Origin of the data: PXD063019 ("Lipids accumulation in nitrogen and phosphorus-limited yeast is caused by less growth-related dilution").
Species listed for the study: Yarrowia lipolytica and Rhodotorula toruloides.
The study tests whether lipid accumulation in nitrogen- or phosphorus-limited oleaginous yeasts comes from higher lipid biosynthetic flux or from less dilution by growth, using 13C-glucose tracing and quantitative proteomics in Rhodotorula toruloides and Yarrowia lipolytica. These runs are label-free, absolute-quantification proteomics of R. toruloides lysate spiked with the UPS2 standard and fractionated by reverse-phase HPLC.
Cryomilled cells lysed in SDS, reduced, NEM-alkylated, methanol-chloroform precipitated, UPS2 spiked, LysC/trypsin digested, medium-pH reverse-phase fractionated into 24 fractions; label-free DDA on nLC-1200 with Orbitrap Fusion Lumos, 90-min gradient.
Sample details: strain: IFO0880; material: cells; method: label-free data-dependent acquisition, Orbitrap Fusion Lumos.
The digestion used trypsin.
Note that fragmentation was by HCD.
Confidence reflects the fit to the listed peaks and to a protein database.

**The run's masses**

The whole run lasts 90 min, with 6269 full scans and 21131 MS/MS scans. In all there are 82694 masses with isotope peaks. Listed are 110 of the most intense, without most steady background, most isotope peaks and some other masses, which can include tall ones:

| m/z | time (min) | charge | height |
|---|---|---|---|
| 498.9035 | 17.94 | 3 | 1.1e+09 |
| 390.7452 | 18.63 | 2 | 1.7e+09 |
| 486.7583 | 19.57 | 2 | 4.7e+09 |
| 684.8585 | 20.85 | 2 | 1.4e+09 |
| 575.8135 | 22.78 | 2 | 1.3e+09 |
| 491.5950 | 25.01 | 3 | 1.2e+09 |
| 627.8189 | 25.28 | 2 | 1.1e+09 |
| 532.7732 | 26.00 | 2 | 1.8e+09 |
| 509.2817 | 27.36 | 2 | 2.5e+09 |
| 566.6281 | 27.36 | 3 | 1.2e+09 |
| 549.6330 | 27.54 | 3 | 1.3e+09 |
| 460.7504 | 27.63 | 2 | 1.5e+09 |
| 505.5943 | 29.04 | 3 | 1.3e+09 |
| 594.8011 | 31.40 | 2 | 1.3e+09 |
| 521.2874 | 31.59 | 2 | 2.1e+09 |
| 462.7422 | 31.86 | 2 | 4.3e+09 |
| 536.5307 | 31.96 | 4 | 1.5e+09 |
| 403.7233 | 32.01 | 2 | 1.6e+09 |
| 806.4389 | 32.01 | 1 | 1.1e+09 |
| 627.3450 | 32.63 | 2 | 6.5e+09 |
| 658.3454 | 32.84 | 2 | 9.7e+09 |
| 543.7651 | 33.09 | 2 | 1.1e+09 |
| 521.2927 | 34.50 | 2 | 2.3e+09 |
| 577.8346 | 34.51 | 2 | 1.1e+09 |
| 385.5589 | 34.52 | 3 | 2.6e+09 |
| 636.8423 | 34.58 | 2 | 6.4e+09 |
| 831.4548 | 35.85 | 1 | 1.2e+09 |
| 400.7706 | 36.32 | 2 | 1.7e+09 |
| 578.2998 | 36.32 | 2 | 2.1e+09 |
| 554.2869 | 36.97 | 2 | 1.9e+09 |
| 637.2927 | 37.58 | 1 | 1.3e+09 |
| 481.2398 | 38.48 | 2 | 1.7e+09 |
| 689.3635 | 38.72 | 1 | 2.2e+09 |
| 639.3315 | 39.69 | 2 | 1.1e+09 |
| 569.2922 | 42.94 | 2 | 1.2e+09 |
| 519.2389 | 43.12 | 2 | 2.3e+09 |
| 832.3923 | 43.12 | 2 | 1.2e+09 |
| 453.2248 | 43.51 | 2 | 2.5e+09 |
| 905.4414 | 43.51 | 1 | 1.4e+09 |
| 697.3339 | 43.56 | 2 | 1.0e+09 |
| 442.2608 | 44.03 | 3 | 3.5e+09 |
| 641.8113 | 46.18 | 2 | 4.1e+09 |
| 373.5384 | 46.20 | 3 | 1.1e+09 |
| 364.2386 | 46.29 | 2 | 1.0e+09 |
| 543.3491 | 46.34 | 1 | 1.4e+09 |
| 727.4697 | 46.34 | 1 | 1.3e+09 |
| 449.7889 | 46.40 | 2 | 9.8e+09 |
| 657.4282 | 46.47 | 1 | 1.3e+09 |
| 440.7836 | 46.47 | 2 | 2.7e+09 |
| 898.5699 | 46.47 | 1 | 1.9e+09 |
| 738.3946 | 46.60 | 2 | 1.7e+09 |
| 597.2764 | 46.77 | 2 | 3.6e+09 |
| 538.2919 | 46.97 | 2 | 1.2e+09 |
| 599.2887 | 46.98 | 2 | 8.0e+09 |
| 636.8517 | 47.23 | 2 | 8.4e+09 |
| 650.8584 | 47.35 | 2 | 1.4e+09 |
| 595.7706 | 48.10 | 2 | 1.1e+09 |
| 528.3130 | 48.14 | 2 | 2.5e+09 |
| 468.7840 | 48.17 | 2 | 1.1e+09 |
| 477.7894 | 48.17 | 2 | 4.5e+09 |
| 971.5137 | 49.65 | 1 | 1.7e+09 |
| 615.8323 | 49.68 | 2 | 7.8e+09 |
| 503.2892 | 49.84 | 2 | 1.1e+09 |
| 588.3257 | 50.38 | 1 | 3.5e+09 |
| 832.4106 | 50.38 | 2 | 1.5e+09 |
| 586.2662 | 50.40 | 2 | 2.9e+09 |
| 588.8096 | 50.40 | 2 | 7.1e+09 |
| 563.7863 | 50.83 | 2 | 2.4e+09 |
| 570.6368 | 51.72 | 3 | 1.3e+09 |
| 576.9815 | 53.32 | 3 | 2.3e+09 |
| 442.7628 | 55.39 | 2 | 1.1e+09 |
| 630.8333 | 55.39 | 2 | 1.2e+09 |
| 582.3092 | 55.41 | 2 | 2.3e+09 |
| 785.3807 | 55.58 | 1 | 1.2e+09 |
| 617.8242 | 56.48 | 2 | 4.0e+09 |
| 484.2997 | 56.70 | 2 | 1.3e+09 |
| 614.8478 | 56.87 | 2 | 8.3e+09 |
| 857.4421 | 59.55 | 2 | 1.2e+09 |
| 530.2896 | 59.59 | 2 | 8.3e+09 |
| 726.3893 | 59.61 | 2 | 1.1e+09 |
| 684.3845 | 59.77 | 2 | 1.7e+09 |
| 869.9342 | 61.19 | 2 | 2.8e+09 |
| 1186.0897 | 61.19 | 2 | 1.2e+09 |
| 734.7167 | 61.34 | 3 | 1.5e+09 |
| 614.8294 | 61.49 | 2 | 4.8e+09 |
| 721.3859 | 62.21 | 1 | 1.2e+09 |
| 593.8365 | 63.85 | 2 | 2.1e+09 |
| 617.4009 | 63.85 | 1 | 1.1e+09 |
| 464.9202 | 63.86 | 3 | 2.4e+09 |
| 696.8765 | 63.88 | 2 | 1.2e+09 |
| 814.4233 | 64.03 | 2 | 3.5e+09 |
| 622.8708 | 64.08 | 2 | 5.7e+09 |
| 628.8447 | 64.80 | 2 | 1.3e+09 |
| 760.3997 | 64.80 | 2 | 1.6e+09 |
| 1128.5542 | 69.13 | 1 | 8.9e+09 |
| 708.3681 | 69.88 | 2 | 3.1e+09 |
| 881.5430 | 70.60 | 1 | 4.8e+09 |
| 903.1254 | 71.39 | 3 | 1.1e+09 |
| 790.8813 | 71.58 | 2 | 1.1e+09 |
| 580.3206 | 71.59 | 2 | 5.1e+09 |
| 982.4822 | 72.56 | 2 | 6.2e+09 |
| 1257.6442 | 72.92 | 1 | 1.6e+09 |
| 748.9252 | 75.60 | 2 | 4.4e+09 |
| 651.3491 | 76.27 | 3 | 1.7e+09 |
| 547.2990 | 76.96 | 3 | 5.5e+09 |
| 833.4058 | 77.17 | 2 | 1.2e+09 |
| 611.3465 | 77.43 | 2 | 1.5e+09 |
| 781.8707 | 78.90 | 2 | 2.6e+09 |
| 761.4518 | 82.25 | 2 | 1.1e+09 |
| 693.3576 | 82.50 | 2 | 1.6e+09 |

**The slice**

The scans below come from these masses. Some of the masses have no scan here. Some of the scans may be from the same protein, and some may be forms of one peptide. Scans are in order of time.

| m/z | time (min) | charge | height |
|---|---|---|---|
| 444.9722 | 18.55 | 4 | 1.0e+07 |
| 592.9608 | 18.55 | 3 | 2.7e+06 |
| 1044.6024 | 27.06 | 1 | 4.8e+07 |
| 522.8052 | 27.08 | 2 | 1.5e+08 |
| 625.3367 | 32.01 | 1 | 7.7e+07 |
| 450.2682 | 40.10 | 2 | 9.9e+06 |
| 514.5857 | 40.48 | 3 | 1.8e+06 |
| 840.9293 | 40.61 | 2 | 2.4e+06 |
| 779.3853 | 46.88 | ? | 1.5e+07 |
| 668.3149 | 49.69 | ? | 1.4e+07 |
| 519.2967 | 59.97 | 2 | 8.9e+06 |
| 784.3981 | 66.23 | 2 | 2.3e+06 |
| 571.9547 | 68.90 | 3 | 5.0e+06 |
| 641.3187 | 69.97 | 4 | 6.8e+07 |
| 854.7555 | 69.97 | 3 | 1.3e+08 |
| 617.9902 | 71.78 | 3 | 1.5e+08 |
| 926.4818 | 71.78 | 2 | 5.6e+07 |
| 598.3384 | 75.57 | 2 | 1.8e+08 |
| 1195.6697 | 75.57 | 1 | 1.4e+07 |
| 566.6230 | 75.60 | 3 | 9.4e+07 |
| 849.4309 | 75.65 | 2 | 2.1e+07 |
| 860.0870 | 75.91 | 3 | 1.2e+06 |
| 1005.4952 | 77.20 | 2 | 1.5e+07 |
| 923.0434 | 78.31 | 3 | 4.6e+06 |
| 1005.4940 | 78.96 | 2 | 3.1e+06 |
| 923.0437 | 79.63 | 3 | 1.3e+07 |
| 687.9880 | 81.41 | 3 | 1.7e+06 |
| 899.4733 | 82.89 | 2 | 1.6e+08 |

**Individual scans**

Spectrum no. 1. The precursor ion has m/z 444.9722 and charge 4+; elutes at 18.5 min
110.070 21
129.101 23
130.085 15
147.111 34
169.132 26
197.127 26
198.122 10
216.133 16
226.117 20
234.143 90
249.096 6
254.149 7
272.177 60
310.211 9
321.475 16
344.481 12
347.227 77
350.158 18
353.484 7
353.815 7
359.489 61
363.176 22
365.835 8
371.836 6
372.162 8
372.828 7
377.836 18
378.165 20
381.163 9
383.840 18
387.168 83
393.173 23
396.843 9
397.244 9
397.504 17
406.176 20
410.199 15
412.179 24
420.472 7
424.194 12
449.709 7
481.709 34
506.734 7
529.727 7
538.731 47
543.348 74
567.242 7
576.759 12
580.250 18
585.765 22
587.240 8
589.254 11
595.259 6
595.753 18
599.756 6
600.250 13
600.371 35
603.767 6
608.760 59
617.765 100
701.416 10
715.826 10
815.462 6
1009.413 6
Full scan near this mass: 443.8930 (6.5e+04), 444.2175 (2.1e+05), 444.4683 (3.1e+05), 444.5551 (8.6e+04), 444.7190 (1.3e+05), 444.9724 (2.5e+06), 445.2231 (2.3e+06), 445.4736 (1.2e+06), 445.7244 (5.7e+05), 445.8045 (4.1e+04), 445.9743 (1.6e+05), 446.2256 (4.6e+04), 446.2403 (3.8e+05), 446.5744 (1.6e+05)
Annotation: 147.111 [y1], 234.143 [y2], 347.227 [y3], 543.348 [y5], 272.177 [y5(2+)], 600.371 [y6], 701.416 [y7], 815.462 [y8], 226.117 [b2], 363.176 [b3], 424.194 [b7(2+)], 481.709 [b8(2+)], 321.475 [b8(3+)], 538.731 [b9(2+)], 359.489 [b9(3+)], 589.254 [b10(2+)], 393.173 [b10(3+)], 617.765 [b11(2+)], 412.179 [b11(3+)], 715.826 [b13(2+)], 129.101 [y1-H2O], 130.085 [y1-NH3], 216.133 [y2-H2O], 529.727 [b9-H2O(2+)], 580.250 [b10-H2O(2+)], 608.760 [b11-H2O(2+)], 198.122 [a2], 169.132 [int. PV-CO], 197.127 [int. PV], 254.149 [int. GPV], 310.211 [int. PVI], 397.244 [int. PVIS], 110.070 [H immonium]
Sequence: PQHVM(ox)THDNTGPVISK, fair; PQHVMTH(ox)DNTGPVISK, speculative
These differ only in where the modification sits.
Source protein: Homoaconitase, mitochondrial (RHTO0S_02e06700g, A0A061AI12)

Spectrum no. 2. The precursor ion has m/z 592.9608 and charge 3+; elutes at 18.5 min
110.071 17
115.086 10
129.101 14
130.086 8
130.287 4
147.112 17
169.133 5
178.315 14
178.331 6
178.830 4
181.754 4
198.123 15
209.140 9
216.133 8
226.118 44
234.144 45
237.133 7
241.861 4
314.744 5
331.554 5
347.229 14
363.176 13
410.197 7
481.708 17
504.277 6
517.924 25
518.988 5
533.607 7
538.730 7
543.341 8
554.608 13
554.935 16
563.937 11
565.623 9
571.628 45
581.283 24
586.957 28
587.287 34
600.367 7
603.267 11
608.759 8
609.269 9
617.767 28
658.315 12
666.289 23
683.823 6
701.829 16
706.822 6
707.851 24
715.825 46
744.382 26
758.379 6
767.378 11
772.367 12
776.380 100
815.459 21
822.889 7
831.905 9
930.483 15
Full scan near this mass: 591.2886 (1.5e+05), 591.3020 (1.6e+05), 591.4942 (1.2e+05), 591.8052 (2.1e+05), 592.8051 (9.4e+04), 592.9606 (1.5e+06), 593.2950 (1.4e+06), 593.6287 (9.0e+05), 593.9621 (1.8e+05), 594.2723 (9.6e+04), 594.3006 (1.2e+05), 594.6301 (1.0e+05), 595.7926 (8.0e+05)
Annotation: 147.112 [y1], 234.144 [y2], 347.229 [y3], 600.367 [y6], 815.459 [y8], 930.483 [y9], 658.315 [y12(2+)], 707.851 [y13(2+)], 776.380 [y14(2+)], 517.924 [y14(3+)], 226.118 [b2], 363.176 [b3], 481.708 [b8(2+)], 538.730 [b9(2+)], 617.767 [b11(2+)], 666.289 [b12(2+)], 715.825 [b13(2+)], 772.367 [b14(2+)], 129.101 [y1-H2O], 130.086 [y1-NH3], 216.133 [y2-H2O], 744.382 [y14-CH4SO(2+)], 767.378 [y14-H2O(2+)], 608.759 [b11-H2O(2+)], 706.822 [b13-H2O(2+)], 198.123 [a2], 571.628 [parent-CH4SO(3+)], 586.957 [parent-H2O(3+)], 587.287 [parent-NH3(3+)], 209.140 [int. HV-CO], 237.133 [int. HV], 110.071 [H immonium]
Sequence: PQHVM(ox)THDNTGPVISK, good; PQHVMTH(ox)DNTGPVISK, speculative
These differ only in where the modification sits.
Source protein: Homoaconitase, mitochondrial (RHTO0S_02e06700g, A0A061AI12)

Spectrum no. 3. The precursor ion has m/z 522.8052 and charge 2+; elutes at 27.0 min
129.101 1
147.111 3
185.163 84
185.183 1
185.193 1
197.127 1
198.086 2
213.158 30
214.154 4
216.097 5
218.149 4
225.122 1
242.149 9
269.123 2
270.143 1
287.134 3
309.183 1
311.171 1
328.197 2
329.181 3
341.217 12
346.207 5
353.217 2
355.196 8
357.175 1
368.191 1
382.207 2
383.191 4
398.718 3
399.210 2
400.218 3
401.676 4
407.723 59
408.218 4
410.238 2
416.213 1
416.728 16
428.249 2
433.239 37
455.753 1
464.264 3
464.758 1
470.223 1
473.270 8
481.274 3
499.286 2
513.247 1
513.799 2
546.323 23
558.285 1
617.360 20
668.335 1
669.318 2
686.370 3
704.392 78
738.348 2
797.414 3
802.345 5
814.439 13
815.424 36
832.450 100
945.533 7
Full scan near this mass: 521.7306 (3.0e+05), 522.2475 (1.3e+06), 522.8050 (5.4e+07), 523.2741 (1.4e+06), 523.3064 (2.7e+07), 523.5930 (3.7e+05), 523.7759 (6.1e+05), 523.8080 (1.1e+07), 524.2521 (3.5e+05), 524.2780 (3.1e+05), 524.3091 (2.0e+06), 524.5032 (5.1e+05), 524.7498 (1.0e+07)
Annotation: 147.111 [y1], 218.149 [y2], 346.207 [y3], 433.239 [y4], 546.323 [y5], 617.360 [y6], 309.183 [y6(2+)], 704.392 [y7], 832.450 [y8], 416.728 [y8(2+)], 945.533 [y9], 473.270 [y9(2+)], 213.158 [b2], 341.217 [b3], 428.249 [b4], 499.286 [b5], 129.101 [y1-H2O], 328.197 [y3-H2O], 329.181 [y3-NH3], 416.213 [y4-NH3], 814.439 [y8-H2O], 815.424 [y8-NH3], 407.723 [y8-H2O(2+)], 408.218 [y8-NH3(2+)], 464.264 [y9-H2O(2+)], 464.758 [y9-NH3(2+)], 410.238 [b4-H2O], 481.274 [b5-H2O], 185.163 [a2], 513.799 [parent-H2O(2+)], 198.086 [int. QS-H2O], 214.154 [int. IQ-CO], 216.097 [int. QS], 242.149 [int. IQ], 269.123 [int. QSA-H2O], 287.134 [int. QSA], 400.218 [int. IQSA]
Sequence: VIQSAISQAK, firm
Source protein: Alanine--tRNA ligase (FGENESH: predicted gene_2.62, A0A0K3C8S3)

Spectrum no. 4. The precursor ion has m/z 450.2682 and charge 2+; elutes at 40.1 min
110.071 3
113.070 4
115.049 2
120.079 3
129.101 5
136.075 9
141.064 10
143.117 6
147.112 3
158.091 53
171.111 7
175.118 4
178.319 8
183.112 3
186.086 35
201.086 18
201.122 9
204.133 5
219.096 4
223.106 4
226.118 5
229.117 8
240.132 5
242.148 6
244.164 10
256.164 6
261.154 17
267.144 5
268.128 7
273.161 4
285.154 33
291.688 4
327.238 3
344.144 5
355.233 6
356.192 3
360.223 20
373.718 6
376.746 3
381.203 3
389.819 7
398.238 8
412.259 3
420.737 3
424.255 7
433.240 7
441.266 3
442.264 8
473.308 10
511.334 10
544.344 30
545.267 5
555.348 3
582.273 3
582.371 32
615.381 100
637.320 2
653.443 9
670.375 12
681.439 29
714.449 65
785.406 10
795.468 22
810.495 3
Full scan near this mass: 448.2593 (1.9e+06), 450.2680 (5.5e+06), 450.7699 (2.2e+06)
Annotation: 147.112 [y1], 204.133 [y2], 261.154 [y3], 360.223 [y4], 473.308 [y5], 544.344 [y6], 615.381 [y7], 714.449 [y8], 186.086 [b2], 285.154 [b3], 356.192 [b4], 129.101 [y1-H2O], 267.144 [b3-H2O], 268.128 [b3-NH3], 158.091 [a2], 441.266 [parent-H2O(2+)], 115.049 [int. GG], 143.117 [int. AV-CO], 171.111 [int. AV], 242.148 [int. AVA], 256.164 [int. AAI], 355.233 [int. VAAI]
Sequence: NAVAAIVGGK, firm
Source protein: Alanine--tRNA ligase (FGENESH: predicted gene_2.62, A0A0K3C8S3)

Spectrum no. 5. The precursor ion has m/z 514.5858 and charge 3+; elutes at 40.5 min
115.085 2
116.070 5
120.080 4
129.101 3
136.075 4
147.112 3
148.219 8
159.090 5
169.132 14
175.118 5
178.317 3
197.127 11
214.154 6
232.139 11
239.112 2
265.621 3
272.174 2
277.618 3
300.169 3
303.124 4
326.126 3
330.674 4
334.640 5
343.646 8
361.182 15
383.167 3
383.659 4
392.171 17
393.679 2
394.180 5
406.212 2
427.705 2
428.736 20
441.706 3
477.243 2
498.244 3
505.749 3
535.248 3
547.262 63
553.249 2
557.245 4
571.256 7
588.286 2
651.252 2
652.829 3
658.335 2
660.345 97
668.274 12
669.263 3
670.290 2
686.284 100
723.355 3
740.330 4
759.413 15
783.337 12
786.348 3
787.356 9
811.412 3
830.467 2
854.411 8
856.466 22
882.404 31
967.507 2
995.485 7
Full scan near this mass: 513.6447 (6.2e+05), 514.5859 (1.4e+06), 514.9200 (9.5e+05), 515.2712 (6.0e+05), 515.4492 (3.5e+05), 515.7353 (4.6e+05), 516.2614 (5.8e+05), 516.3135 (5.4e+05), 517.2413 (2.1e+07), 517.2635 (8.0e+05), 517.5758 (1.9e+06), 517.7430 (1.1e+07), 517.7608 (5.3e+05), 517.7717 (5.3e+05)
Annotation: 175.118 [y1], 232.139 [y2], 361.182 [y3], 547.262 [y4], 660.345 [y5], 330.674 [y5(2+)], 759.413 [y6], 856.466 [y7], 428.736 [y7(2+)], 571.256 [b6], 686.284 [b7], 343.646 [b7(2+)], 783.337 [b8], 392.171 [b8(2+)], 882.404 [b9], 441.706 [b9(2+)], 995.485 [b10], 498.244 [b10(2+)], 265.621 [y4-NH3(2+)], 477.243 [y8-H2O(2+)], 383.167 [b4-NH3], 553.249 [b6-H2O], 277.618 [b6-NH3(2+)], 668.274 [b7-H2O], 669.263 [b7-NH3], 334.640 [b7-H2O(2+)], 383.659 [b8-NH3(2+)], 854.411 [a9], 169.132 [int. PV-CO], 197.127 [int. PV], 272.174 [int. LW-CO], 300.169 [int. LW], 159.090 [W immonium]
Sequence: ERGGNGDPVLWEGR, firm
Source protein: S1/P1 nuclease (FGENESH: predicted gene_10.65, A0A0K3CL07)

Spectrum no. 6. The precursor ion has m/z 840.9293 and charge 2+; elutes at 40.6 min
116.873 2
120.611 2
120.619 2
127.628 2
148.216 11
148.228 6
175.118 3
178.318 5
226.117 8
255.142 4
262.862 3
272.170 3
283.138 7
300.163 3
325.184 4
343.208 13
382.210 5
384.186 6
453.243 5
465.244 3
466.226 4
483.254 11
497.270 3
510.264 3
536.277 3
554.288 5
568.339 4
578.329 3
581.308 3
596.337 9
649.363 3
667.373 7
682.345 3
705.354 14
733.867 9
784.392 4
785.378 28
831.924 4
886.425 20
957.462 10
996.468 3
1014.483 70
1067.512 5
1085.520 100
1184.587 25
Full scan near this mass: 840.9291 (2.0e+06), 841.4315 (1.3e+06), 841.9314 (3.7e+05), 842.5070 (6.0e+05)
Annotation: 175.118 [y1], 272.170 [y2], 343.208 [y3], 785.378 [y7], 886.425 [y8], 957.462 [y9], 1014.483 [y10], 1085.520 [y11], 1184.587 [y12], 705.354 [y14(2+)], 733.867 [y15(2+)], 784.392 [y16(2+)], 497.270 [b5], 596.337 [b6], 667.373 [b7], 255.142 [y2-NH3], 996.468 [y10-H2O], 1067.512 [y11-H2O], 578.329 [b6-H2O], 649.363 [b7-H2O], 831.924 [parent-H2O(2+)], 226.117 [int. PQ], 283.138 [int. GPQ], 325.184 [int. PQV], 382.210 [int. GPQV], 384.186 [int. TGPQ], 453.243 [int. PQVAG]
Sequence: ITGPQVAGATPTEDAPR, firm
Source protein: Homoaconitase, mitochondrial (RHTO0S_02e06700g, A0A061AI12)

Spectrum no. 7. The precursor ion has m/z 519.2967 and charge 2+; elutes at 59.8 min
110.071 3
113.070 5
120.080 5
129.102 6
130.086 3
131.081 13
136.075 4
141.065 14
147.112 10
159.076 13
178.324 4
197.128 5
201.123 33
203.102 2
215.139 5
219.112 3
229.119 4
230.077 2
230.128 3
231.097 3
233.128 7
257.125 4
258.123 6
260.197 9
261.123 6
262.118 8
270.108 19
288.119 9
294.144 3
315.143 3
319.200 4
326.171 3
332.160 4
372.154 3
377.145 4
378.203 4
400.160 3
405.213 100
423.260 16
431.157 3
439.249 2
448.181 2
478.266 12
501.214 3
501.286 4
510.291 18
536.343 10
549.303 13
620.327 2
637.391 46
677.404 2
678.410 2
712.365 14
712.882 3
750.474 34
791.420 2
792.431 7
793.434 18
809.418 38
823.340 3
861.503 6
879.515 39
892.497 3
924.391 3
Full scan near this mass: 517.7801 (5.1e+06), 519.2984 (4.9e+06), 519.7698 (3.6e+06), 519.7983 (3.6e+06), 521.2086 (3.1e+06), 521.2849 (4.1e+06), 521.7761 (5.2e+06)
Annotation: 147.112 [y1], 260.197 [y2], 423.260 [y3], 536.343 [y4], 637.391 [y5], 319.200 [y5(2+)], 750.474 [y6], 879.515 [y7], 159.076 [b2], 288.119 [b3], 129.102 [y1-H2O], 130.086 [y1-NH3], 861.503 [y7-H2O], 141.065 [b2-H2O], 270.108 [b3-H2O], 131.081 [a2], 510.291 [parent-H2O(2+)], 197.128 [int. IT-H2O], 203.102 [int. TE-CO], 215.139 [int. IT], 231.097 [int. TE], 378.203 [int. TLY], 136.075 [Y immonium]
Sequence: GTEITLYLK, firm
Source protein: BY PROTMAP: gi|472587260|gb|EMS24759.1| heat shock protein Hsp90 [Rhodosporidium toruloides NP11] gi|647401187|emb|CDR47262.1| RHTO0S14e01200g1_1 [Rhodosporidium toruloides] (FGENESH: predicted gene_2.550, A0A0K3CAF4)

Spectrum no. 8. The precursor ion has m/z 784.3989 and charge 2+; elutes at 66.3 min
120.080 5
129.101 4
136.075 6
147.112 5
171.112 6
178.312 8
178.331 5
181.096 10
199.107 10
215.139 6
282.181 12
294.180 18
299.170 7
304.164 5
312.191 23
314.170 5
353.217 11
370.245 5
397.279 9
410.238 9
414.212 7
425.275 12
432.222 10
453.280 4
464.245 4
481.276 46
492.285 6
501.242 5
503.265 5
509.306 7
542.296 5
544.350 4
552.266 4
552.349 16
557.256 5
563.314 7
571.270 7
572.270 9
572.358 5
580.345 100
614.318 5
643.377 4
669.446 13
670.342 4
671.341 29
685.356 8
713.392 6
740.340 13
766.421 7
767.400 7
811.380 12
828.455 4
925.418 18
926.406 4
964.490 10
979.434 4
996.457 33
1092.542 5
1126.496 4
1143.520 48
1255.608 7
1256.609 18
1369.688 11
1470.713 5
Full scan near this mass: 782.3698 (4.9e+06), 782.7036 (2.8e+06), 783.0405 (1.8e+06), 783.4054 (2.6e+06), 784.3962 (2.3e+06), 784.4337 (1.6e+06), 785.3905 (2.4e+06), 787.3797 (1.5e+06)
Annotation: 147.112 [y1], 740.340 [y6], 811.380 [y7], 925.418 [y8], 996.457 [y9], 1143.520 [y10], 572.270 [y10(2+)], 1256.609 [y11], 1369.688 [y12], 685.356 [y12(2+)], 1470.713 [y13], 199.107 [b2], 312.191 [b3], 425.275 [b4], 643.377 [b6], 828.455 [b8], 129.101 [y1-H2O], 979.434 [y9-NH3], 1126.496 [y10-NH3], 181.096 [b2-H2O], 294.180 [b3-H2O], 171.112 [a2], 397.279 [a4], 215.139 [int. TL], 120.080 [F immonium], 136.075 [Y immonium]
Sequence: PTLLFANAGMNQYK, firm
Source protein: Alanine--tRNA ligase (FGENESH: predicted gene_2.62, A0A0K3C8S3)

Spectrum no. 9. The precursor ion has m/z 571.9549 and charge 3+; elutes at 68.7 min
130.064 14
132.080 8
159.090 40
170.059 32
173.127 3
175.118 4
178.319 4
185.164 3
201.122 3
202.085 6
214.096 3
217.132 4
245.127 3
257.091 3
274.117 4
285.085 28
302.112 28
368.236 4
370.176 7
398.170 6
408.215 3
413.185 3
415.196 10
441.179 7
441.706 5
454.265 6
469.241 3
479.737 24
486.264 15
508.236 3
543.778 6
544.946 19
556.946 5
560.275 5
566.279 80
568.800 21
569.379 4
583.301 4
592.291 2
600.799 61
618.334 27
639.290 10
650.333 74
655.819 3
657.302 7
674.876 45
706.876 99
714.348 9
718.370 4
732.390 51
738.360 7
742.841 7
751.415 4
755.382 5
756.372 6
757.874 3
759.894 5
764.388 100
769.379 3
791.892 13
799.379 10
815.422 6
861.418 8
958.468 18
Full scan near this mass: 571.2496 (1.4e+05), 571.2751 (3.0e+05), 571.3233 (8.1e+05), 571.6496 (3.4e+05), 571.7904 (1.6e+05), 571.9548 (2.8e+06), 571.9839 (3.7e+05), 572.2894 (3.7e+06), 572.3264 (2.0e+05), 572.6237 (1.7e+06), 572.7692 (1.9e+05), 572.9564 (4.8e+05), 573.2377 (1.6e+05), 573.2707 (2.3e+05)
Annotation: 175.118 [y1], 508.236 [y3], 718.370 [y5], 815.422 [y6], 408.215 [y6(2+)], 486.264 [y7(2+)], 543.778 [y8(2+)], 600.799 [y9(2+)], 650.333 [y10(2+)], 706.876 [y11(2+)], 764.388 [y12(2+)], 302.112 [b2], 415.196 [b3], 454.265 [y7-CH4SO(2+)], 568.800 [y9-CH4SO(2+)], 592.291 [y9-NH3(2+)], 618.334 [y10-CH4SO(2+)], 674.876 [y11-CH4SO(2+)], 732.390 [y12-CH4SO(2+)], 755.382 [y12-H2O(2+)], 441.706 [b7-NH3(2+)], 274.117 [a2], 566.279 [parent-NH3(3+)], 159.090 [W immonium]
Sequence: WDLVNDRPPLWM(ox)R, firm
Source protein: BY PROTMAP: gi|472587260|gb|EMS24759.1| heat shock protein Hsp90 [Rhodosporidium toruloides NP11] gi|647401187|emb|CDR47262.1| RHTO0S14e01200g1_1 [Rhodosporidium toruloides] (FGENESH: predicted gene_2.550, A0A0K3CAF4)

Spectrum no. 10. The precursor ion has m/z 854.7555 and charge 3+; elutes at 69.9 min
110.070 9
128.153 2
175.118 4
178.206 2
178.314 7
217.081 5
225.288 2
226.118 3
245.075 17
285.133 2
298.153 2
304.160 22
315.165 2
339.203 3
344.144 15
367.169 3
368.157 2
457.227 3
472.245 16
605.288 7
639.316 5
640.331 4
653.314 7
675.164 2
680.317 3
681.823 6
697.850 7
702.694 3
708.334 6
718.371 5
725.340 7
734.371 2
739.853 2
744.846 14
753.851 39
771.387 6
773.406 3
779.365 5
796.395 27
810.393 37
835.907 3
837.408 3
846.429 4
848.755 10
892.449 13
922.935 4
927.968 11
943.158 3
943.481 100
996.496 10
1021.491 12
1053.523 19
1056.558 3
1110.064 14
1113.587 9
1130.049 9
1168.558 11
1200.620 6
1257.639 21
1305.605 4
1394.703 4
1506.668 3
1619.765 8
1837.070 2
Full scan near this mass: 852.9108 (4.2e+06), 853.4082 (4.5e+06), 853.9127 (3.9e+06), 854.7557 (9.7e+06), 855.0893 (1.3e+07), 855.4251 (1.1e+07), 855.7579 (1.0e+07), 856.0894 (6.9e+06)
Annotation: 175.118 [y1], 304.160 [y2], 605.288 [y5], 718.371 [y6], 846.429 [y7], 943.481 [y8], 472.245 [y8(2+)], 1056.558 [y9], 1113.587 [y10], 1200.620 [y11], 1257.639 [y12], 1394.703 [y13], 697.850 [y13(2+)], 771.387 [y14(2+)], 835.907 [y15(2+)], 927.968 [y17(2+)], 996.496 [y18(2+)], 1053.523 [y19(2+)], 1110.064 [y20(2+)], 245.075 [b2], 344.144 [b3], 457.227 [b4], 708.334 [b6], 779.365 [b7], 892.449 [b8], 1021.491 [b9], 1168.558 [b10], 1305.605 [b11], 653.314 [b11(2+)], 681.823 [b12(2+)], 725.340 [b13(2+)], 753.851 [b14(2+)], 1619.765 [b15], 810.393 [b15(2+)], 1130.049 [b21(2+)], 744.846 [b14-H2O(2+)], 217.081 [a2], 848.755 [parent-H2O(3+)], 226.118 [int. PQ], 285.133 [int. FH], 315.165 [int. GSGI], 339.203 [int. IPQ], 640.331 [int. PQLSVD], 110.070 [H immonium]
Sequence: DEVLNHAIEFHGSGIPQLSVDER, firm
Source protein: Homoaconitase, mitochondrial (RHTO0S_02e06700g, A0A061AI12)

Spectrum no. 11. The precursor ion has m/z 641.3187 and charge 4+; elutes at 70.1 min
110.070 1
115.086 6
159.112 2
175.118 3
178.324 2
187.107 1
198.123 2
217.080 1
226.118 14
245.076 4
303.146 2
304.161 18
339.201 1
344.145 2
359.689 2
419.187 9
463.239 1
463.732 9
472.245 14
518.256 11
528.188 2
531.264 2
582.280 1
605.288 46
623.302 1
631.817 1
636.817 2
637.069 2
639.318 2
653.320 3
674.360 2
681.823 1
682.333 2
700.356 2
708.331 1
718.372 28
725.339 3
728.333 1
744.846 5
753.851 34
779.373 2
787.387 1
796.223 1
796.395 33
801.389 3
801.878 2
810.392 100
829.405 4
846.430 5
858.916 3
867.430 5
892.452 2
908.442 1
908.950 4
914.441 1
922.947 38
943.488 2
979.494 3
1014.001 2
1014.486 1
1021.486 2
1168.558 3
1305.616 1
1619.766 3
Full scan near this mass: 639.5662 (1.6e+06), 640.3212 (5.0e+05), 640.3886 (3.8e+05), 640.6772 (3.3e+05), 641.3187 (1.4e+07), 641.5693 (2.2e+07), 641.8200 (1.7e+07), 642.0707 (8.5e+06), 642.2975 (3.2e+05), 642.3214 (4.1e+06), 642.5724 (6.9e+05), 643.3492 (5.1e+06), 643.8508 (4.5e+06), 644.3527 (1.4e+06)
Same neutral mass as scan 10, at another charge and at about the same time. Recurring here: that scan's b15(2+), y1, y2, y5, y6, y7, y8 and y8(2+).
Annotation: 175.118 [y1], 304.161 [y2], 419.187 [y3], 518.256 [y4], 605.288 [y5], 303.146 [y5(2+)], 718.372 [y6], 359.689 [y6(2+)], 846.430 [y7], 943.488 [y8], 472.245 [y8(2+)], 245.076 [b2], 344.145 [b3], 708.331 [b6], 779.373 [b7], 892.452 [b8], 1021.486 [b9], 1168.558 [b10], 1305.616 [b11], 653.320 [b11(2+)], 681.823 [b12(2+)], 725.339 [b13(2+)], 753.851 [b14(2+)], 1619.766 [b15], 810.392 [b15(2+)], 858.916 [b16(2+)], 922.947 [b17(2+)], 979.494 [b18(2+)], 682.333 [b19(3+)], 700.356 [y6-H2O], 829.405 [y7-NH3], 463.239 [y8-H2O(2+)], 463.732 [y8-NH3(2+)], 744.846 [b14-H2O(2+)], 801.389 [b15-H2O(2+)], 801.878 [b15-NH3(2+)], 914.441 [b17-NH3(2+)], 1014.001 [b19-H2O(2+)], 1014.486 [b19-NH3(2+)], 217.080 [a2], 636.817 [parent-H2O(4+)], 159.112 [int. SV-CO], 187.107 [int. SV], 198.123 [int. PQ-CO], 226.118 [int. PQ], 339.201 [int. IPQ], 110.070 [H immonium], 637.069 [parent-H2O(4+) iso1]
Sequence: DEVLNHAIEFHGSGIPQLSVDER, firm
Source protein: Homoaconitase, mitochondrial (RHTO0S_02e06700g, A0A061AI12)

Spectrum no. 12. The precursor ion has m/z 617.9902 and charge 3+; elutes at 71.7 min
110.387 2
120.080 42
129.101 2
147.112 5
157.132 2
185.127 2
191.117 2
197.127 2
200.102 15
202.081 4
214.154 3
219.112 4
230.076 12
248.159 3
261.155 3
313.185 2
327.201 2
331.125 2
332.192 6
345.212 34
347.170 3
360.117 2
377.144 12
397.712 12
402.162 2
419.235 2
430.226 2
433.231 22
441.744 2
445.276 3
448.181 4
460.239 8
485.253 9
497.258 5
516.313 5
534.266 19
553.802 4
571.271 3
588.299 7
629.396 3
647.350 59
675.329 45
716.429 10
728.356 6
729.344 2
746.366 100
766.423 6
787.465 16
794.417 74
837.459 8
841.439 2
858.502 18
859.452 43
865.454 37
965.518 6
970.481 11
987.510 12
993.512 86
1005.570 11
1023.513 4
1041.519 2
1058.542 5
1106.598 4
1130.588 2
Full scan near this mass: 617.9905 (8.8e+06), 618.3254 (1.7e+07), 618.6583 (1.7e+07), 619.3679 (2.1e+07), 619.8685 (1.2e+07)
Annotation: 147.112 [y1], 248.159 [y2], 345.212 [y3], 460.239 [y4], 588.299 [y5], 675.329 [y6], 746.366 [y7], 859.452 [y8], 430.226 [y8(2+)], 987.510 [y9], 1058.542 [y10], 419.235 [b3], 534.266 [b4], 647.350 [b5], 794.417 [b6], 397.712 [b6(2+)], 865.454 [b7], 433.231 [b7(2+)], 993.512 [b8], 497.258 [b8(2+)], 1106.598 [b9], 553.802 [b9(2+)], 129.101 [y1-H2O], 327.201 [y3-H2O], 571.271 [y5-NH3], 728.356 [y7-H2O], 729.344 [y7-NH3], 841.439 [y8-H2O], 970.481 [y9-NH3], 485.253 [y9-H2O(2+)], 1041.519 [y10-NH3], 120.080 [b2-NH3(2+)], 766.423 [a6], 837.459 [a7], 965.518 [a8], 157.132 [int. IA-CO], 185.127 [int. IA], 191.117 [int. FA-CO], 200.102 [int. AQ], 219.112 [int. FA], 313.185 [int. AQI], 331.125 [int. SQD], 347.170 [int. FAQ], 402.162 [int. ASQD]
Sequence: RVYDLFAQIASQDPTK, firm
Source protein: BY PROTMAP: gi|472587260|gb|EMS24759.1| heat shock protein Hsp90 [Rhodosporidium toruloides NP11] gi|647401187|emb|CDR47262.1| RHTO0S14e01200g1_1 [Rhodosporidium toruloides] (FGENESH: predicted gene_2.550, A0A0K3CAF4)

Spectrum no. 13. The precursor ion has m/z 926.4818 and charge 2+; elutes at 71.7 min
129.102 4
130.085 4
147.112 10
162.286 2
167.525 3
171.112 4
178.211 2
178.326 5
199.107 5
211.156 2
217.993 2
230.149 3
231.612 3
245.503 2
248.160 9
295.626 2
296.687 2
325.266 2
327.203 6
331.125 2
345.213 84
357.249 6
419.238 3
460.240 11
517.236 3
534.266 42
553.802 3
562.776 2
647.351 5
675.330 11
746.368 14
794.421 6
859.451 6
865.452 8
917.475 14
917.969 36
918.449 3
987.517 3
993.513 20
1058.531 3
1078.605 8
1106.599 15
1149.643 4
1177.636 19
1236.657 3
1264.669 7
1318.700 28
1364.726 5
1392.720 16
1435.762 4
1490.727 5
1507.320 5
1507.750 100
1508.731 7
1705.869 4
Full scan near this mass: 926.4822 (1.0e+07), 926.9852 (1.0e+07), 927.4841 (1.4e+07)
The same neutral mass as scan 12, in a different charge state and at about the same time. Shared peaks include scan 12's y1, y2, y3, y4, y6, y7, y8 and y9.
Annotation: 147.112 [y1], 248.160 [y2], 345.213 [y3], 460.240 [y4], 675.330 [y6], 746.368 [y7], 859.451 [y8], 987.517 [y9], 1318.700 [y12], 419.238 [b3], 534.266 [b4], 647.351 [b5], 794.421 [b6], 865.452 [b7], 993.513 [b8], 1106.599 [b9], 553.802 [b9(2+)], 1177.636 [b10], 1264.669 [b11], 1392.720 [b12], 1507.750 [b13], 129.102 [y1-H2O], 130.085 [y1-NH3], 230.149 [y2-H2O], 327.203 [y3-H2O], 517.236 [b4-NH3], 1490.727 [b13-NH3], 1078.605 [a9], 1149.643 [a10], 1364.726 [a12], 917.475 [parent-H2O(2+)], 917.969 [parent-NH3(2+)], 171.112 [int. PT-CO], 199.107 [int. PT], 331.125 [int. SQD]
Sequence: RVYDLFAQIASQDPTK, firm
Source protein: BY PROTMAP: gi|472587260|gb|EMS24759.1| heat shock protein Hsp90 [Rhodosporidium toruloides NP11] gi|647401187|emb|CDR47262.1| RHTO0S14e01200g1_1 [Rhodosporidium toruloides] (FGENESH: predicted gene_2.550, A0A0K3CAF4)

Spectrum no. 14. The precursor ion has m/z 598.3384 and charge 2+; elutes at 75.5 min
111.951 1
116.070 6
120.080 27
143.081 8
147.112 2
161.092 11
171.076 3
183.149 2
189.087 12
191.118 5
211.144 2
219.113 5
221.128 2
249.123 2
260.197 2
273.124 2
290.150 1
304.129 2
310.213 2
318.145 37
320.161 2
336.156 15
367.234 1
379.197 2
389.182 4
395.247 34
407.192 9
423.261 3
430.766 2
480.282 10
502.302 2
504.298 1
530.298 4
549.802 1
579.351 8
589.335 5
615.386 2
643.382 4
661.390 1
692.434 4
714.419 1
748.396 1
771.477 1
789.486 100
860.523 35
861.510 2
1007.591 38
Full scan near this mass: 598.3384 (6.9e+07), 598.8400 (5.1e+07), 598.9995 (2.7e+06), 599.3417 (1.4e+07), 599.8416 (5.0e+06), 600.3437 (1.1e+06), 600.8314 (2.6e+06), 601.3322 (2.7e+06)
Annotation: 147.112 [y1], 260.197 [y2], 423.261 [y3], 480.282 [y4], 579.351 [y5], 692.434 [y6], 789.486 [y7], 395.247 [y7(2+)], 860.523 [y8], 430.766 [y8(2+)], 1007.591 [y9], 504.298 [y9(2+)], 189.087 [b2], 336.156 [b3], 407.192 [b4], 171.076 [b2-H2O], 318.145 [b3-H2O], 389.182 [b4-H2O], 161.092 [a2], 379.197 [a4], 589.335 [parent-H2O(2+)], 183.149 [int. PL-CO], 191.118 [int. FA-CO], 211.144 [int. PL], 219.113 [int. FA], 221.128 [int. TF-CO], 249.123 [int. TF], 310.213 [int. PLV], 320.161 [int. TFA], 367.234 [int. PLVG], 530.298 [int. PLVGY], 643.382 [int. PLVGYL], 120.080 [F immonium]
Sequence: STFAPLVGYLK, firm
Source protein: BY PROTMAP: gi|472587260|gb|EMS24759.1| heat shock protein Hsp90 [Rhodosporidium toruloides NP11] gi|647401187|emb|CDR47262.1| RHTO0S14e01200g1_1 [Rhodosporidium toruloides] (FGENESH: predicted gene_2.550, A0A0K3CAF4)

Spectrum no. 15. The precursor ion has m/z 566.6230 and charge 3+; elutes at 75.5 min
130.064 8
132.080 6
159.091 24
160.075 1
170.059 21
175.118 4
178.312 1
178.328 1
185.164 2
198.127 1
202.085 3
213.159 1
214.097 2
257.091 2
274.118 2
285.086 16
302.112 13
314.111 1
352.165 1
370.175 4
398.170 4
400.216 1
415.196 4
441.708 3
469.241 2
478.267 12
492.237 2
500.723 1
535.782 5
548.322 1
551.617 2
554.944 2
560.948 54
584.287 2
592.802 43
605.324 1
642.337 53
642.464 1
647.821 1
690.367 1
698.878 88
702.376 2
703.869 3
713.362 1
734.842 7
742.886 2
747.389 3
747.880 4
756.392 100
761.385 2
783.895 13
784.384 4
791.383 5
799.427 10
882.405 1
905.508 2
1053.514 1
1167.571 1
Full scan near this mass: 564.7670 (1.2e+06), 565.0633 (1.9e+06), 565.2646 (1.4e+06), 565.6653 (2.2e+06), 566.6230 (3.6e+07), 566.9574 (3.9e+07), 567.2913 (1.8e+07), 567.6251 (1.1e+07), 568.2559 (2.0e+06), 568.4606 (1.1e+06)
Compared with scan 9, this peptide measures about 16.00 Da lighter. Shared peaks include scan 9's b2, b3 and y1. Moved by the same mass, divided by the ion's charge: scan 9's y3 to 492.237, y5 to 702.376, y6 to 799.427, y6(2+) to 400.216, y7(2+) to 478.267.
Annotation: 175.118 [y1], 492.237 [y3], 605.324 [y4], 702.376 [y5], 799.427 [y6], 400.216 [y6(2+)], 478.267 [y7(2+)], 535.782 [y8(2+)], 592.802 [y9(2+)], 642.337 [y10(2+)], 698.878 [y11(2+)], 756.392 [y12(2+)], 302.112 [b2], 415.196 [b3], 1167.571 [y9-NH3], 584.287 [y9-NH3(2+)], 690.367 [y11-NH3(2+)], 747.389 [y12-H2O(2+)], 747.880 [y12-NH3(2+)], 882.405 [b7-NH3], 441.708 [b7-NH3(2+)], 274.118 [a2], 560.948 [parent-NH3(3+)], 185.164 [int. LV-CO], 213.159 [int. LV], 159.091 [W immonium]
Sequence: WDLVNDRPPLWMR, firm
Source protein: BY PROTMAP: gi|472587260|gb|EMS24759.1| heat shock protein Hsp90 [Rhodosporidium toruloides NP11] gi|647401187|emb|CDR47262.1| RHTO0S14e01200g1_1 [Rhodosporidium toruloides] (FGENESH: predicted gene_2.550, A0A0K3CAF4)

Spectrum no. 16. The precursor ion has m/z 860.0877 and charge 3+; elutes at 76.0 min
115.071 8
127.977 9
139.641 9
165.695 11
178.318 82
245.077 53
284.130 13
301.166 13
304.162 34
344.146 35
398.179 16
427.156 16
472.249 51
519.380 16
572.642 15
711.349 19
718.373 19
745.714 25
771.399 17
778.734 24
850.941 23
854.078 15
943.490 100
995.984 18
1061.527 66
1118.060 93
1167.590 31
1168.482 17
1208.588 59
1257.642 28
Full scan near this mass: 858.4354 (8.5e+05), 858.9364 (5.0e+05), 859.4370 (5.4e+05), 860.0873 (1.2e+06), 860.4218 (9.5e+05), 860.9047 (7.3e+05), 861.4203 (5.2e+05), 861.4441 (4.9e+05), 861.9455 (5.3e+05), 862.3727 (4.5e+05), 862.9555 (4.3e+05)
Annotation: 304.162 [y2], 718.373 [y6], 943.490 [y8], 472.249 [y8(2+)], 1257.642 [y12], 771.399 [y14(2+)], 1061.527 [y19(2+)], 1118.060 [y20(2+)], 745.714 [y20(3+)], 1167.590 [y21(2+)], 778.734 [y21(3+)], 245.077 [b2], 344.146 [b3], 398.179 [b7(2+)], 995.984 [y18-NH3(2+)], 854.078 [parent-H2O(3+)]
Sequence: DEVLNH(ox)AIEFHGSGIPQLSVDER, speculative; DEVLNHAIEFH(ox)GSGIPQLSVDER, speculative
These differ only in where the modification sits.
Source protein: Homoaconitase, mitochondrial (RHTO0S_02e06700g, A0A061AI12), if the peptide is right

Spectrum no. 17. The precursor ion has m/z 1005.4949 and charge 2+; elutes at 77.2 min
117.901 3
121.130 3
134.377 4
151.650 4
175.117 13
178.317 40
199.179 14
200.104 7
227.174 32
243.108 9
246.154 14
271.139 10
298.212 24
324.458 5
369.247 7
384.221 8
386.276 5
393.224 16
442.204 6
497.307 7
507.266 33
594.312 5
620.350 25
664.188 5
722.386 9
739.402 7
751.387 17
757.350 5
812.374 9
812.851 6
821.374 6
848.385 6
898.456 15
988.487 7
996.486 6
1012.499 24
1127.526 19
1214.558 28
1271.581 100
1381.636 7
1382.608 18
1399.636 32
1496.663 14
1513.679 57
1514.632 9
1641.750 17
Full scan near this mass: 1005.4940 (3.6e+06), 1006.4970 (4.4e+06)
Annotation: 175.117 [y1], 246.154 [y2], 393.224 [y3], 507.266 [y4], 620.350 [y5], 751.387 [y6], 898.456 [y7], 1012.499 [y8], 1127.526 [y9], 1214.558 [y10], 1271.581 [y11], 1399.636 [y12], 1513.679 [y13], 757.350 [y13(2+)], 1641.750 [y14], 821.374 [y14(2+)], 227.174 [b2], 298.212 [b3], 369.247 [b4], 497.307 [b5], 739.402 [b7], 1381.636 [y12-H2O], 1382.608 [y12-NH3], 1496.663 [y13-NH3], 812.374 [y14-H2O(2+)], 812.851 [y14-NH3(2+)], 848.385 [y15-NH3(2+)], 722.386 [b7-NH3], 199.179 [a2], 996.486 [parent-H2O(2+)], 200.104 [int. AQ], 243.108 [int. QN], 271.139 [int. AAQ], 384.221 [int. LAAQ], 442.204 [int. AQNQ]
Sequence: LLAAQNQGSDNFMLNFAR, firm
Source protein: BY PROTMAP: gi|472587260|gb|EMS24759.1| heat shock protein Hsp90 [Rhodosporidium toruloides NP11] gi|647401187|emb|CDR47262.1| RHTO0S14e01200g1_1 [Rhodosporidium toruloides] (FGENESH: predicted gene_2.550, A0A0K3CAF4)

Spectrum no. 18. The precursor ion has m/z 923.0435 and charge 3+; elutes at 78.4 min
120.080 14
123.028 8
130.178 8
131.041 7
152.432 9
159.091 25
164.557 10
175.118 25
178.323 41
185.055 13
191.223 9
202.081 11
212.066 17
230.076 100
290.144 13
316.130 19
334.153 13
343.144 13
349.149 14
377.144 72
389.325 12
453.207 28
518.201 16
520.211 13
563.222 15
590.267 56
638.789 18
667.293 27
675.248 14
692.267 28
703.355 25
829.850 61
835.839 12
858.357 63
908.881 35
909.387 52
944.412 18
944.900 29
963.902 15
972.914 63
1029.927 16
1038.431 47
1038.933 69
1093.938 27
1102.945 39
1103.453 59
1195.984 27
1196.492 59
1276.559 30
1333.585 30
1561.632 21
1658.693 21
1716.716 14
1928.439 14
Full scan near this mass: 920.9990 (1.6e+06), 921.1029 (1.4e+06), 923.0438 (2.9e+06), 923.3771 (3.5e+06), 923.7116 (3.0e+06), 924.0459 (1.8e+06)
Annotation: 175.118 [y1], 290.144 [y2], 453.207 [y3], 590.267 [y4], 703.355 [y5], 963.902 [y16(2+)], 230.076 [b2], 377.144 [b3], 563.222 [b4], 692.267 [b5], 212.066 [b2-H2O], 202.081 [a2], 349.149 [a3], 120.080 [F immonium], 159.091 [W immonium]
Sequence: DNFWEM(ox)GATGPC(nem)GPC(nem)TEIHYDR with an M+2 precursor, good
Source protein: Alanine--tRNA ligase (FGENESH: predicted gene_2.62, A0A0K3C8S3)

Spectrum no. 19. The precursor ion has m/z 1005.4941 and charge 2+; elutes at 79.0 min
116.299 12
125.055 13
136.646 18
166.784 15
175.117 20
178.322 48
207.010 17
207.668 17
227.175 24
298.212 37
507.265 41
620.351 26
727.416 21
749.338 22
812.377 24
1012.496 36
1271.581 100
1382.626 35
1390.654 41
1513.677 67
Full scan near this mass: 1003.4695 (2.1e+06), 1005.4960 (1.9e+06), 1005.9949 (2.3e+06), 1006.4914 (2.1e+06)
The same precursor as scan 17, but 2 min later. Shared peaks include scan 17's b2, b3, y1, y4, y5, y8, y11 and y13.
Annotation: 175.117 [y1], 507.265 [y4], 620.351 [y5], 1012.496 [y8], 1271.581 [y11], 1513.677 [y13], 227.175 [b2], 298.212 [b3], 1390.654 [b13], 1382.626 [y12-NH3], 812.377 [y14-H2O(2+)]
Sequence: LLAAQNQGSDNFMLNFAR, good
Source protein: BY PROTMAP: gi|472587260|gb|EMS24759.1| heat shock protein Hsp90 [Rhodosporidium toruloides NP11] gi|647401187|emb|CDR47262.1| RHTO0S14e01200g1_1 [Rhodosporidium toruloides] (FGENESH: predicted gene_2.550, A0A0K3CAF4)

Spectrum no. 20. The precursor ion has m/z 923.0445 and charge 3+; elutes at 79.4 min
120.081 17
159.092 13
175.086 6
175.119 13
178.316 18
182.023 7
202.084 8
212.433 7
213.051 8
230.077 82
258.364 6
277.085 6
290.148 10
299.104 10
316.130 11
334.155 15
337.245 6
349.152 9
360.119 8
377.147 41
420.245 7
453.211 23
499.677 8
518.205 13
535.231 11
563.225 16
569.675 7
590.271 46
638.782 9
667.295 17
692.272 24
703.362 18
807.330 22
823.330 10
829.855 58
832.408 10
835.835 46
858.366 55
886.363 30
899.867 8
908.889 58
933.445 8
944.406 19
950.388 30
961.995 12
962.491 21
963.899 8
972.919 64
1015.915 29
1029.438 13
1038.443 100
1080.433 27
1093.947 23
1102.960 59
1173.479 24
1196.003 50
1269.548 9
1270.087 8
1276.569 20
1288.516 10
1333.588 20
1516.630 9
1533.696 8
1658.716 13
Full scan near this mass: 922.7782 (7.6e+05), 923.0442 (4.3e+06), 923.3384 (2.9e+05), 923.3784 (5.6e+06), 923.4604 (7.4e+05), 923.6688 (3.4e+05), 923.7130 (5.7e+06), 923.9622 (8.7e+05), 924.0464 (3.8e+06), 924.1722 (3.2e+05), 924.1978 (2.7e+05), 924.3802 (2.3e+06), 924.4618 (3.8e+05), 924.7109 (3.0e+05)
Annotation: 175.119 [y1], 290.148 [y2], 453.211 [y3], 590.271 [y4], 703.362 [y5], 832.408 [y6], 933.445 [y7], 963.899 [y16(2+)], 230.077 [b2], 377.147 [b3], 563.225 [b4], 692.272 [b5], 213.051 [b2-NH3], 360.119 [b3-NH3], 202.084 [a2], 349.152 [a3], 535.231 [a4], 120.081 [F immonium], 159.092 [W immonium]
Sequence: DNFWEM(ox)GATGPC(nem)GPC(nem)TEIHYDR with an M+2 precursor, fair; DNFW(ox)EMGATGPC(nem)GPC(nem)TEIHYDR with an M+2 precursor, speculative
These differ only in where the modification sits.
Source protein: Alanine--tRNA ligase (FGENESH: predicted gene_2.62, A0A0K3C8S3)

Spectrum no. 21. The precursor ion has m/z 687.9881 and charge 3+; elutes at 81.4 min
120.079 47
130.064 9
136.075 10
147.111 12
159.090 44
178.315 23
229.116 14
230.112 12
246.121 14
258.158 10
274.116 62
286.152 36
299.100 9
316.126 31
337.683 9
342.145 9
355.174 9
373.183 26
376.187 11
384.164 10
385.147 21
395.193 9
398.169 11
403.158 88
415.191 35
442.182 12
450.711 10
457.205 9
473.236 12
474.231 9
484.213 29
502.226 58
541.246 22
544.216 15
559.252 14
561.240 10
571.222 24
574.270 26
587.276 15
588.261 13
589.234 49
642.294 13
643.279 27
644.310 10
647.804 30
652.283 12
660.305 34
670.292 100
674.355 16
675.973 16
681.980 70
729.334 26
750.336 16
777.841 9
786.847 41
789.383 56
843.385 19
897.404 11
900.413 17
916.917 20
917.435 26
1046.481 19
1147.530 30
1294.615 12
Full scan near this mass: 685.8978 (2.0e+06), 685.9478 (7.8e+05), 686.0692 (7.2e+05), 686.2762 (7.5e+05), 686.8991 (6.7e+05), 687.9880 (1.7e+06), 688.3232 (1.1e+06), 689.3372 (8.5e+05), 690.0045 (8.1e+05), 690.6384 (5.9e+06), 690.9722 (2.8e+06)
Annotation: 147.111 [y1], 674.355 [y6], 337.683 [y6(2+)], 789.383 [y7], 395.193 [y7(2+)], 917.435 [y8], 1046.481 [y9], 1147.530 [y10], 574.270 [y10(2+)], 1294.615 [y11], 647.804 [y11(2+)], 729.334 [y12(2+)], 786.847 [y13(2+)], 843.385 [y14(2+)], 916.917 [y15(2+)], 230.112 [b2], 900.413 [y8-NH3], 450.711 [y8-NH3(2+)], 777.841 [y13-H2O(2+)], 473.236 [b4-NH3], 587.276 [b5-H2O], 588.261 [b5-NH3], 750.336 [b6-H2O], 897.404 [b7-H2O], 681.980 [parent-H2O(3+)], 376.187 [int. FLD], 120.079 [F immonium], 136.075 [Y immonium]
Sequence: QTFLDYFTEQN(deam)GHSFVK, firm
Source protein: Alanine--tRNA ligase (FGENESH: predicted gene_2.62, A0A0K3C8S3)

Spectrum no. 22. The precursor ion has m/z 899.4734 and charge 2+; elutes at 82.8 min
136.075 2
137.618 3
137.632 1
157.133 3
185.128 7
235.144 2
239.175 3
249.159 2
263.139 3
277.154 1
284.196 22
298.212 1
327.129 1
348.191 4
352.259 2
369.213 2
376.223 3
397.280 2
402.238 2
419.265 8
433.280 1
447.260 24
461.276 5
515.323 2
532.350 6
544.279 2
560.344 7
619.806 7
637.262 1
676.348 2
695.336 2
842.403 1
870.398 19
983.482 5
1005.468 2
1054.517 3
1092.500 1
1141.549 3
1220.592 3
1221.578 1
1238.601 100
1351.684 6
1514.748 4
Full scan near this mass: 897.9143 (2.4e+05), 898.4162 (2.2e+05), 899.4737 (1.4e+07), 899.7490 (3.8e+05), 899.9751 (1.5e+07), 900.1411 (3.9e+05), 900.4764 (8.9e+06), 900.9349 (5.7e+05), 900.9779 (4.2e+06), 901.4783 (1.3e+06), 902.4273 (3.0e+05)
Annotation: 544.279 [y4], 870.398 [y7], 983.482 [y8], 1054.517 [y9], 1141.549 [y10], 1238.601 [y11], 619.806 [y11(2+)], 1351.684 [y12], 676.348 [y12(2+)], 1514.748 [y13], 185.128 [b2], 284.196 [b3], 447.260 [b4], 560.344 [b5], 1220.592 [y11-H2O], 1221.578 [y11-NH3], 157.133 [a2], 419.265 [a4], 532.350 [a5], 235.144 [int. VY-CO], 249.159 [int. YI-CO], 263.139 [int. VY], 277.154 [int. YI], 327.129 [int. PND], 369.213 [int. IPSA], 376.223 [int. LVY], 637.262 [int. PNDFY], 136.075 [Y immonium]
Sequence: ALVYIPSALPNDFYSK, firm
Source protein: BY PROTMAP: gi|472587260|gb|EMS24759.1| heat shock protein Hsp90 [Rhodosporidium toruloides NP11] gi|647401187|emb|CDR47262.1| RHTO0S14e01200g1_1 [Rhodosporidium toruloides] (FGENESH: predicted gene_2.550, A0A0K3CAF4)

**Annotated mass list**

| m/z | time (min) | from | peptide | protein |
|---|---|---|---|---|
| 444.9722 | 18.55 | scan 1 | PQHVM(ox)THDNTGPVISK (site uncertain) | Homoaconitase, mitochondrial (A0A061AI12) |
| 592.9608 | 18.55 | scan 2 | PQHVM(ox)THDNTGPVISK (site uncertain) | Homoaconitase, mitochondrial (A0A061AI12) |
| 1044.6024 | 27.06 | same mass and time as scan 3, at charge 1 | VIQSAISQAK | Alanine--tRNA ligase (A0A0K3C8S3) |
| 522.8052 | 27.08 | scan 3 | VIQSAISQAK | Alanine--tRNA ligase (A0A0K3C8S3) |
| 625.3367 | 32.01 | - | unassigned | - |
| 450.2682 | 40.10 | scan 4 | NAVAAIVGGK | Alanine--tRNA ligase (A0A0K3C8S3) |
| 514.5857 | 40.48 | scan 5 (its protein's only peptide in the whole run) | ERGGNGDPVLWEGR | S1/P1 nuclease (A0A0K3CL07) (rests on one peptide) |
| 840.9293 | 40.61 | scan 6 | ITGPQVAGATPTEDAPR | Homoaconitase, mitochondrial (A0A061AI12) |
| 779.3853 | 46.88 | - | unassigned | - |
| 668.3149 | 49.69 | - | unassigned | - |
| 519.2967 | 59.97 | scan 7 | GTEITLYLK | BY PROTMAP: gi|472587260|gb|EMS24759.1| heat shock protein Hsp90 [Rhodosporidium toruloides NP11] gi|647401187|emb|CDR47262.1| RHTO0S14e01200g1_1 [Rhodosporidium toruloides] (A0A0K3CAF4) |
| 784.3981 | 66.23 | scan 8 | PTLLFANAGMNQYK | Alanine--tRNA ligase (A0A0K3C8S3) |
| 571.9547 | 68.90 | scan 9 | WDLVNDRPPLWM(ox)R | BY PROTMAP: gi|472587260|gb|EMS24759.1| heat shock protein Hsp90 [Rhodosporidium toruloides NP11] gi|647401187|emb|CDR47262.1| RHTO0S14e01200g1_1 [Rhodosporidium toruloides] (A0A0K3CAF4) |
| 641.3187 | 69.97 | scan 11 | DEVLNHAIEFHGSGIPQLSVDER | Homoaconitase, mitochondrial (A0A061AI12) |
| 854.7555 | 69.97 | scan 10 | DEVLNHAIEFHGSGIPQLSVDER | Homoaconitase, mitochondrial (A0A061AI12) |
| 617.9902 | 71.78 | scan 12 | RVYDLFAQIASQDPTK | BY PROTMAP: gi|472587260|gb|EMS24759.1| heat shock protein Hsp90 [Rhodosporidium toruloides NP11] gi|647401187|emb|CDR47262.1| RHTO0S14e01200g1_1 [Rhodosporidium toruloides] (A0A0K3CAF4) |
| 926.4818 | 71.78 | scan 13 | RVYDLFAQIASQDPTK | BY PROTMAP: gi|472587260|gb|EMS24759.1| heat shock protein Hsp90 [Rhodosporidium toruloides NP11] gi|647401187|emb|CDR47262.1| RHTO0S14e01200g1_1 [Rhodosporidium toruloides] (A0A0K3CAF4) |
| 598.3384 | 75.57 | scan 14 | STFAPLVGYLK | BY PROTMAP: gi|472587260|gb|EMS24759.1| heat shock protein Hsp90 [Rhodosporidium toruloides NP11] gi|647401187|emb|CDR47262.1| RHTO0S14e01200g1_1 [Rhodosporidium toruloides] (A0A0K3CAF4) |
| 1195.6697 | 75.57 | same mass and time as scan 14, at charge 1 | STFAPLVGYLK | BY PROTMAP: gi|472587260|gb|EMS24759.1| heat shock protein Hsp90 [Rhodosporidium toruloides NP11] gi|647401187|emb|CDR47262.1| RHTO0S14e01200g1_1 [Rhodosporidium toruloides] (A0A0K3CAF4) |
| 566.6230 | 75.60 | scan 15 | WDLVNDRPPLWMR | BY PROTMAP: gi|472587260|gb|EMS24759.1| heat shock protein Hsp90 [Rhodosporidium toruloides NP11] gi|647401187|emb|CDR47262.1| RHTO0S14e01200g1_1 [Rhodosporidium toruloides] (A0A0K3CAF4) |
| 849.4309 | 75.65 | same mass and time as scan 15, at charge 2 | WDLVNDRPPLWMR | BY PROTMAP: gi|472587260|gb|EMS24759.1| heat shock protein Hsp90 [Rhodosporidium toruloides NP11] gi|647401187|emb|CDR47262.1| RHTO0S14e01200g1_1 [Rhodosporidium toruloides] (A0A0K3CAF4) |
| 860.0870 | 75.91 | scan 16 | DEVLNH(ox)AIEFHGSGIPQLSVDER (only a guess) | Homoaconitase, mitochondrial (A0A061AI12), if the peptide is right |
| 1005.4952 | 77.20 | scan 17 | LLAAQNQGSDNFMLNFAR | BY PROTMAP: gi|472587260|gb|EMS24759.1| heat shock protein Hsp90 [Rhodosporidium toruloides NP11] gi|647401187|emb|CDR47262.1| RHTO0S14e01200g1_1 [Rhodosporidium toruloides] (A0A0K3CAF4) |
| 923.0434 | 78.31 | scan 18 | DNFWEM(ox)GATGPC(nem)GPC(nem)TEIHYDR with an M+2 precursor | Alanine--tRNA ligase (A0A0K3C8S3) |
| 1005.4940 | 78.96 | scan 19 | LLAAQNQGSDNFMLNFAR | BY PROTMAP: gi|472587260|gb|EMS24759.1| heat shock protein Hsp90 [Rhodosporidium toruloides NP11] gi|647401187|emb|CDR47262.1| RHTO0S14e01200g1_1 [Rhodosporidium toruloides] (A0A0K3CAF4) |
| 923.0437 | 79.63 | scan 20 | DNFWEM(ox)GATGPC(nem)GPC(nem)TEIHYDR with an M+2 precursor (site uncertain) | Alanine--tRNA ligase (A0A0K3C8S3) |
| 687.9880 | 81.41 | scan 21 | QTFLDYFTEQN(deam)GHSFVK | Alanine--tRNA ligase (A0A0K3C8S3) |
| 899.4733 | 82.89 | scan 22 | ALVYIPSALPNDFYSK | BY PROTMAP: gi|472587260|gb|EMS24759.1| heat shock protein Hsp90 [Rhodosporidium toruloides NP11] gi|647401187|emb|CDR47262.1| RHTO0S14e01200g1_1 [Rhodosporidium toruloides] (A0A0K3CAF4) |

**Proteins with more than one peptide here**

- Scans 1, 2, 6, 10 and 11: 3 peptides of Homoaconitase, mitochondrial (RHTO0S_02e06700g, A0A061AI12). These scans cover residues 56-71, 213-235 and 473-489 of its 727 residues. Scan 16 may belong here too.
- Scans 3, 4, 8, 18, 20 and 21: 5 peptides of Alanine--tRNA ligase (FGENESH: predicted gene_2.62, A0A0K3C8S3). These scans cover residues 18-34, 44-57, 178-199, 867-876 and 916-925 of its 957 residues.
- Scans 7, 9, 12, 13, 14, 15, 17, 19 and 22: 6 peptides of BY PROTMAP: gi|472587260|gb|EMS24759.1| heat shock protein Hsp90 [Rhodosporidium toruloides NP11] gi|647401187|emb|CDR47262.1| RHTO0S14e01200g1_1 [Rhodosporidium toruloides] (FGENESH: predicted gene_2.550, A0A0K3CAF4). These scans cover residues 213-221, 288-300, 341-356, 423-438, 573-583 and 620-637 of its 810 residues.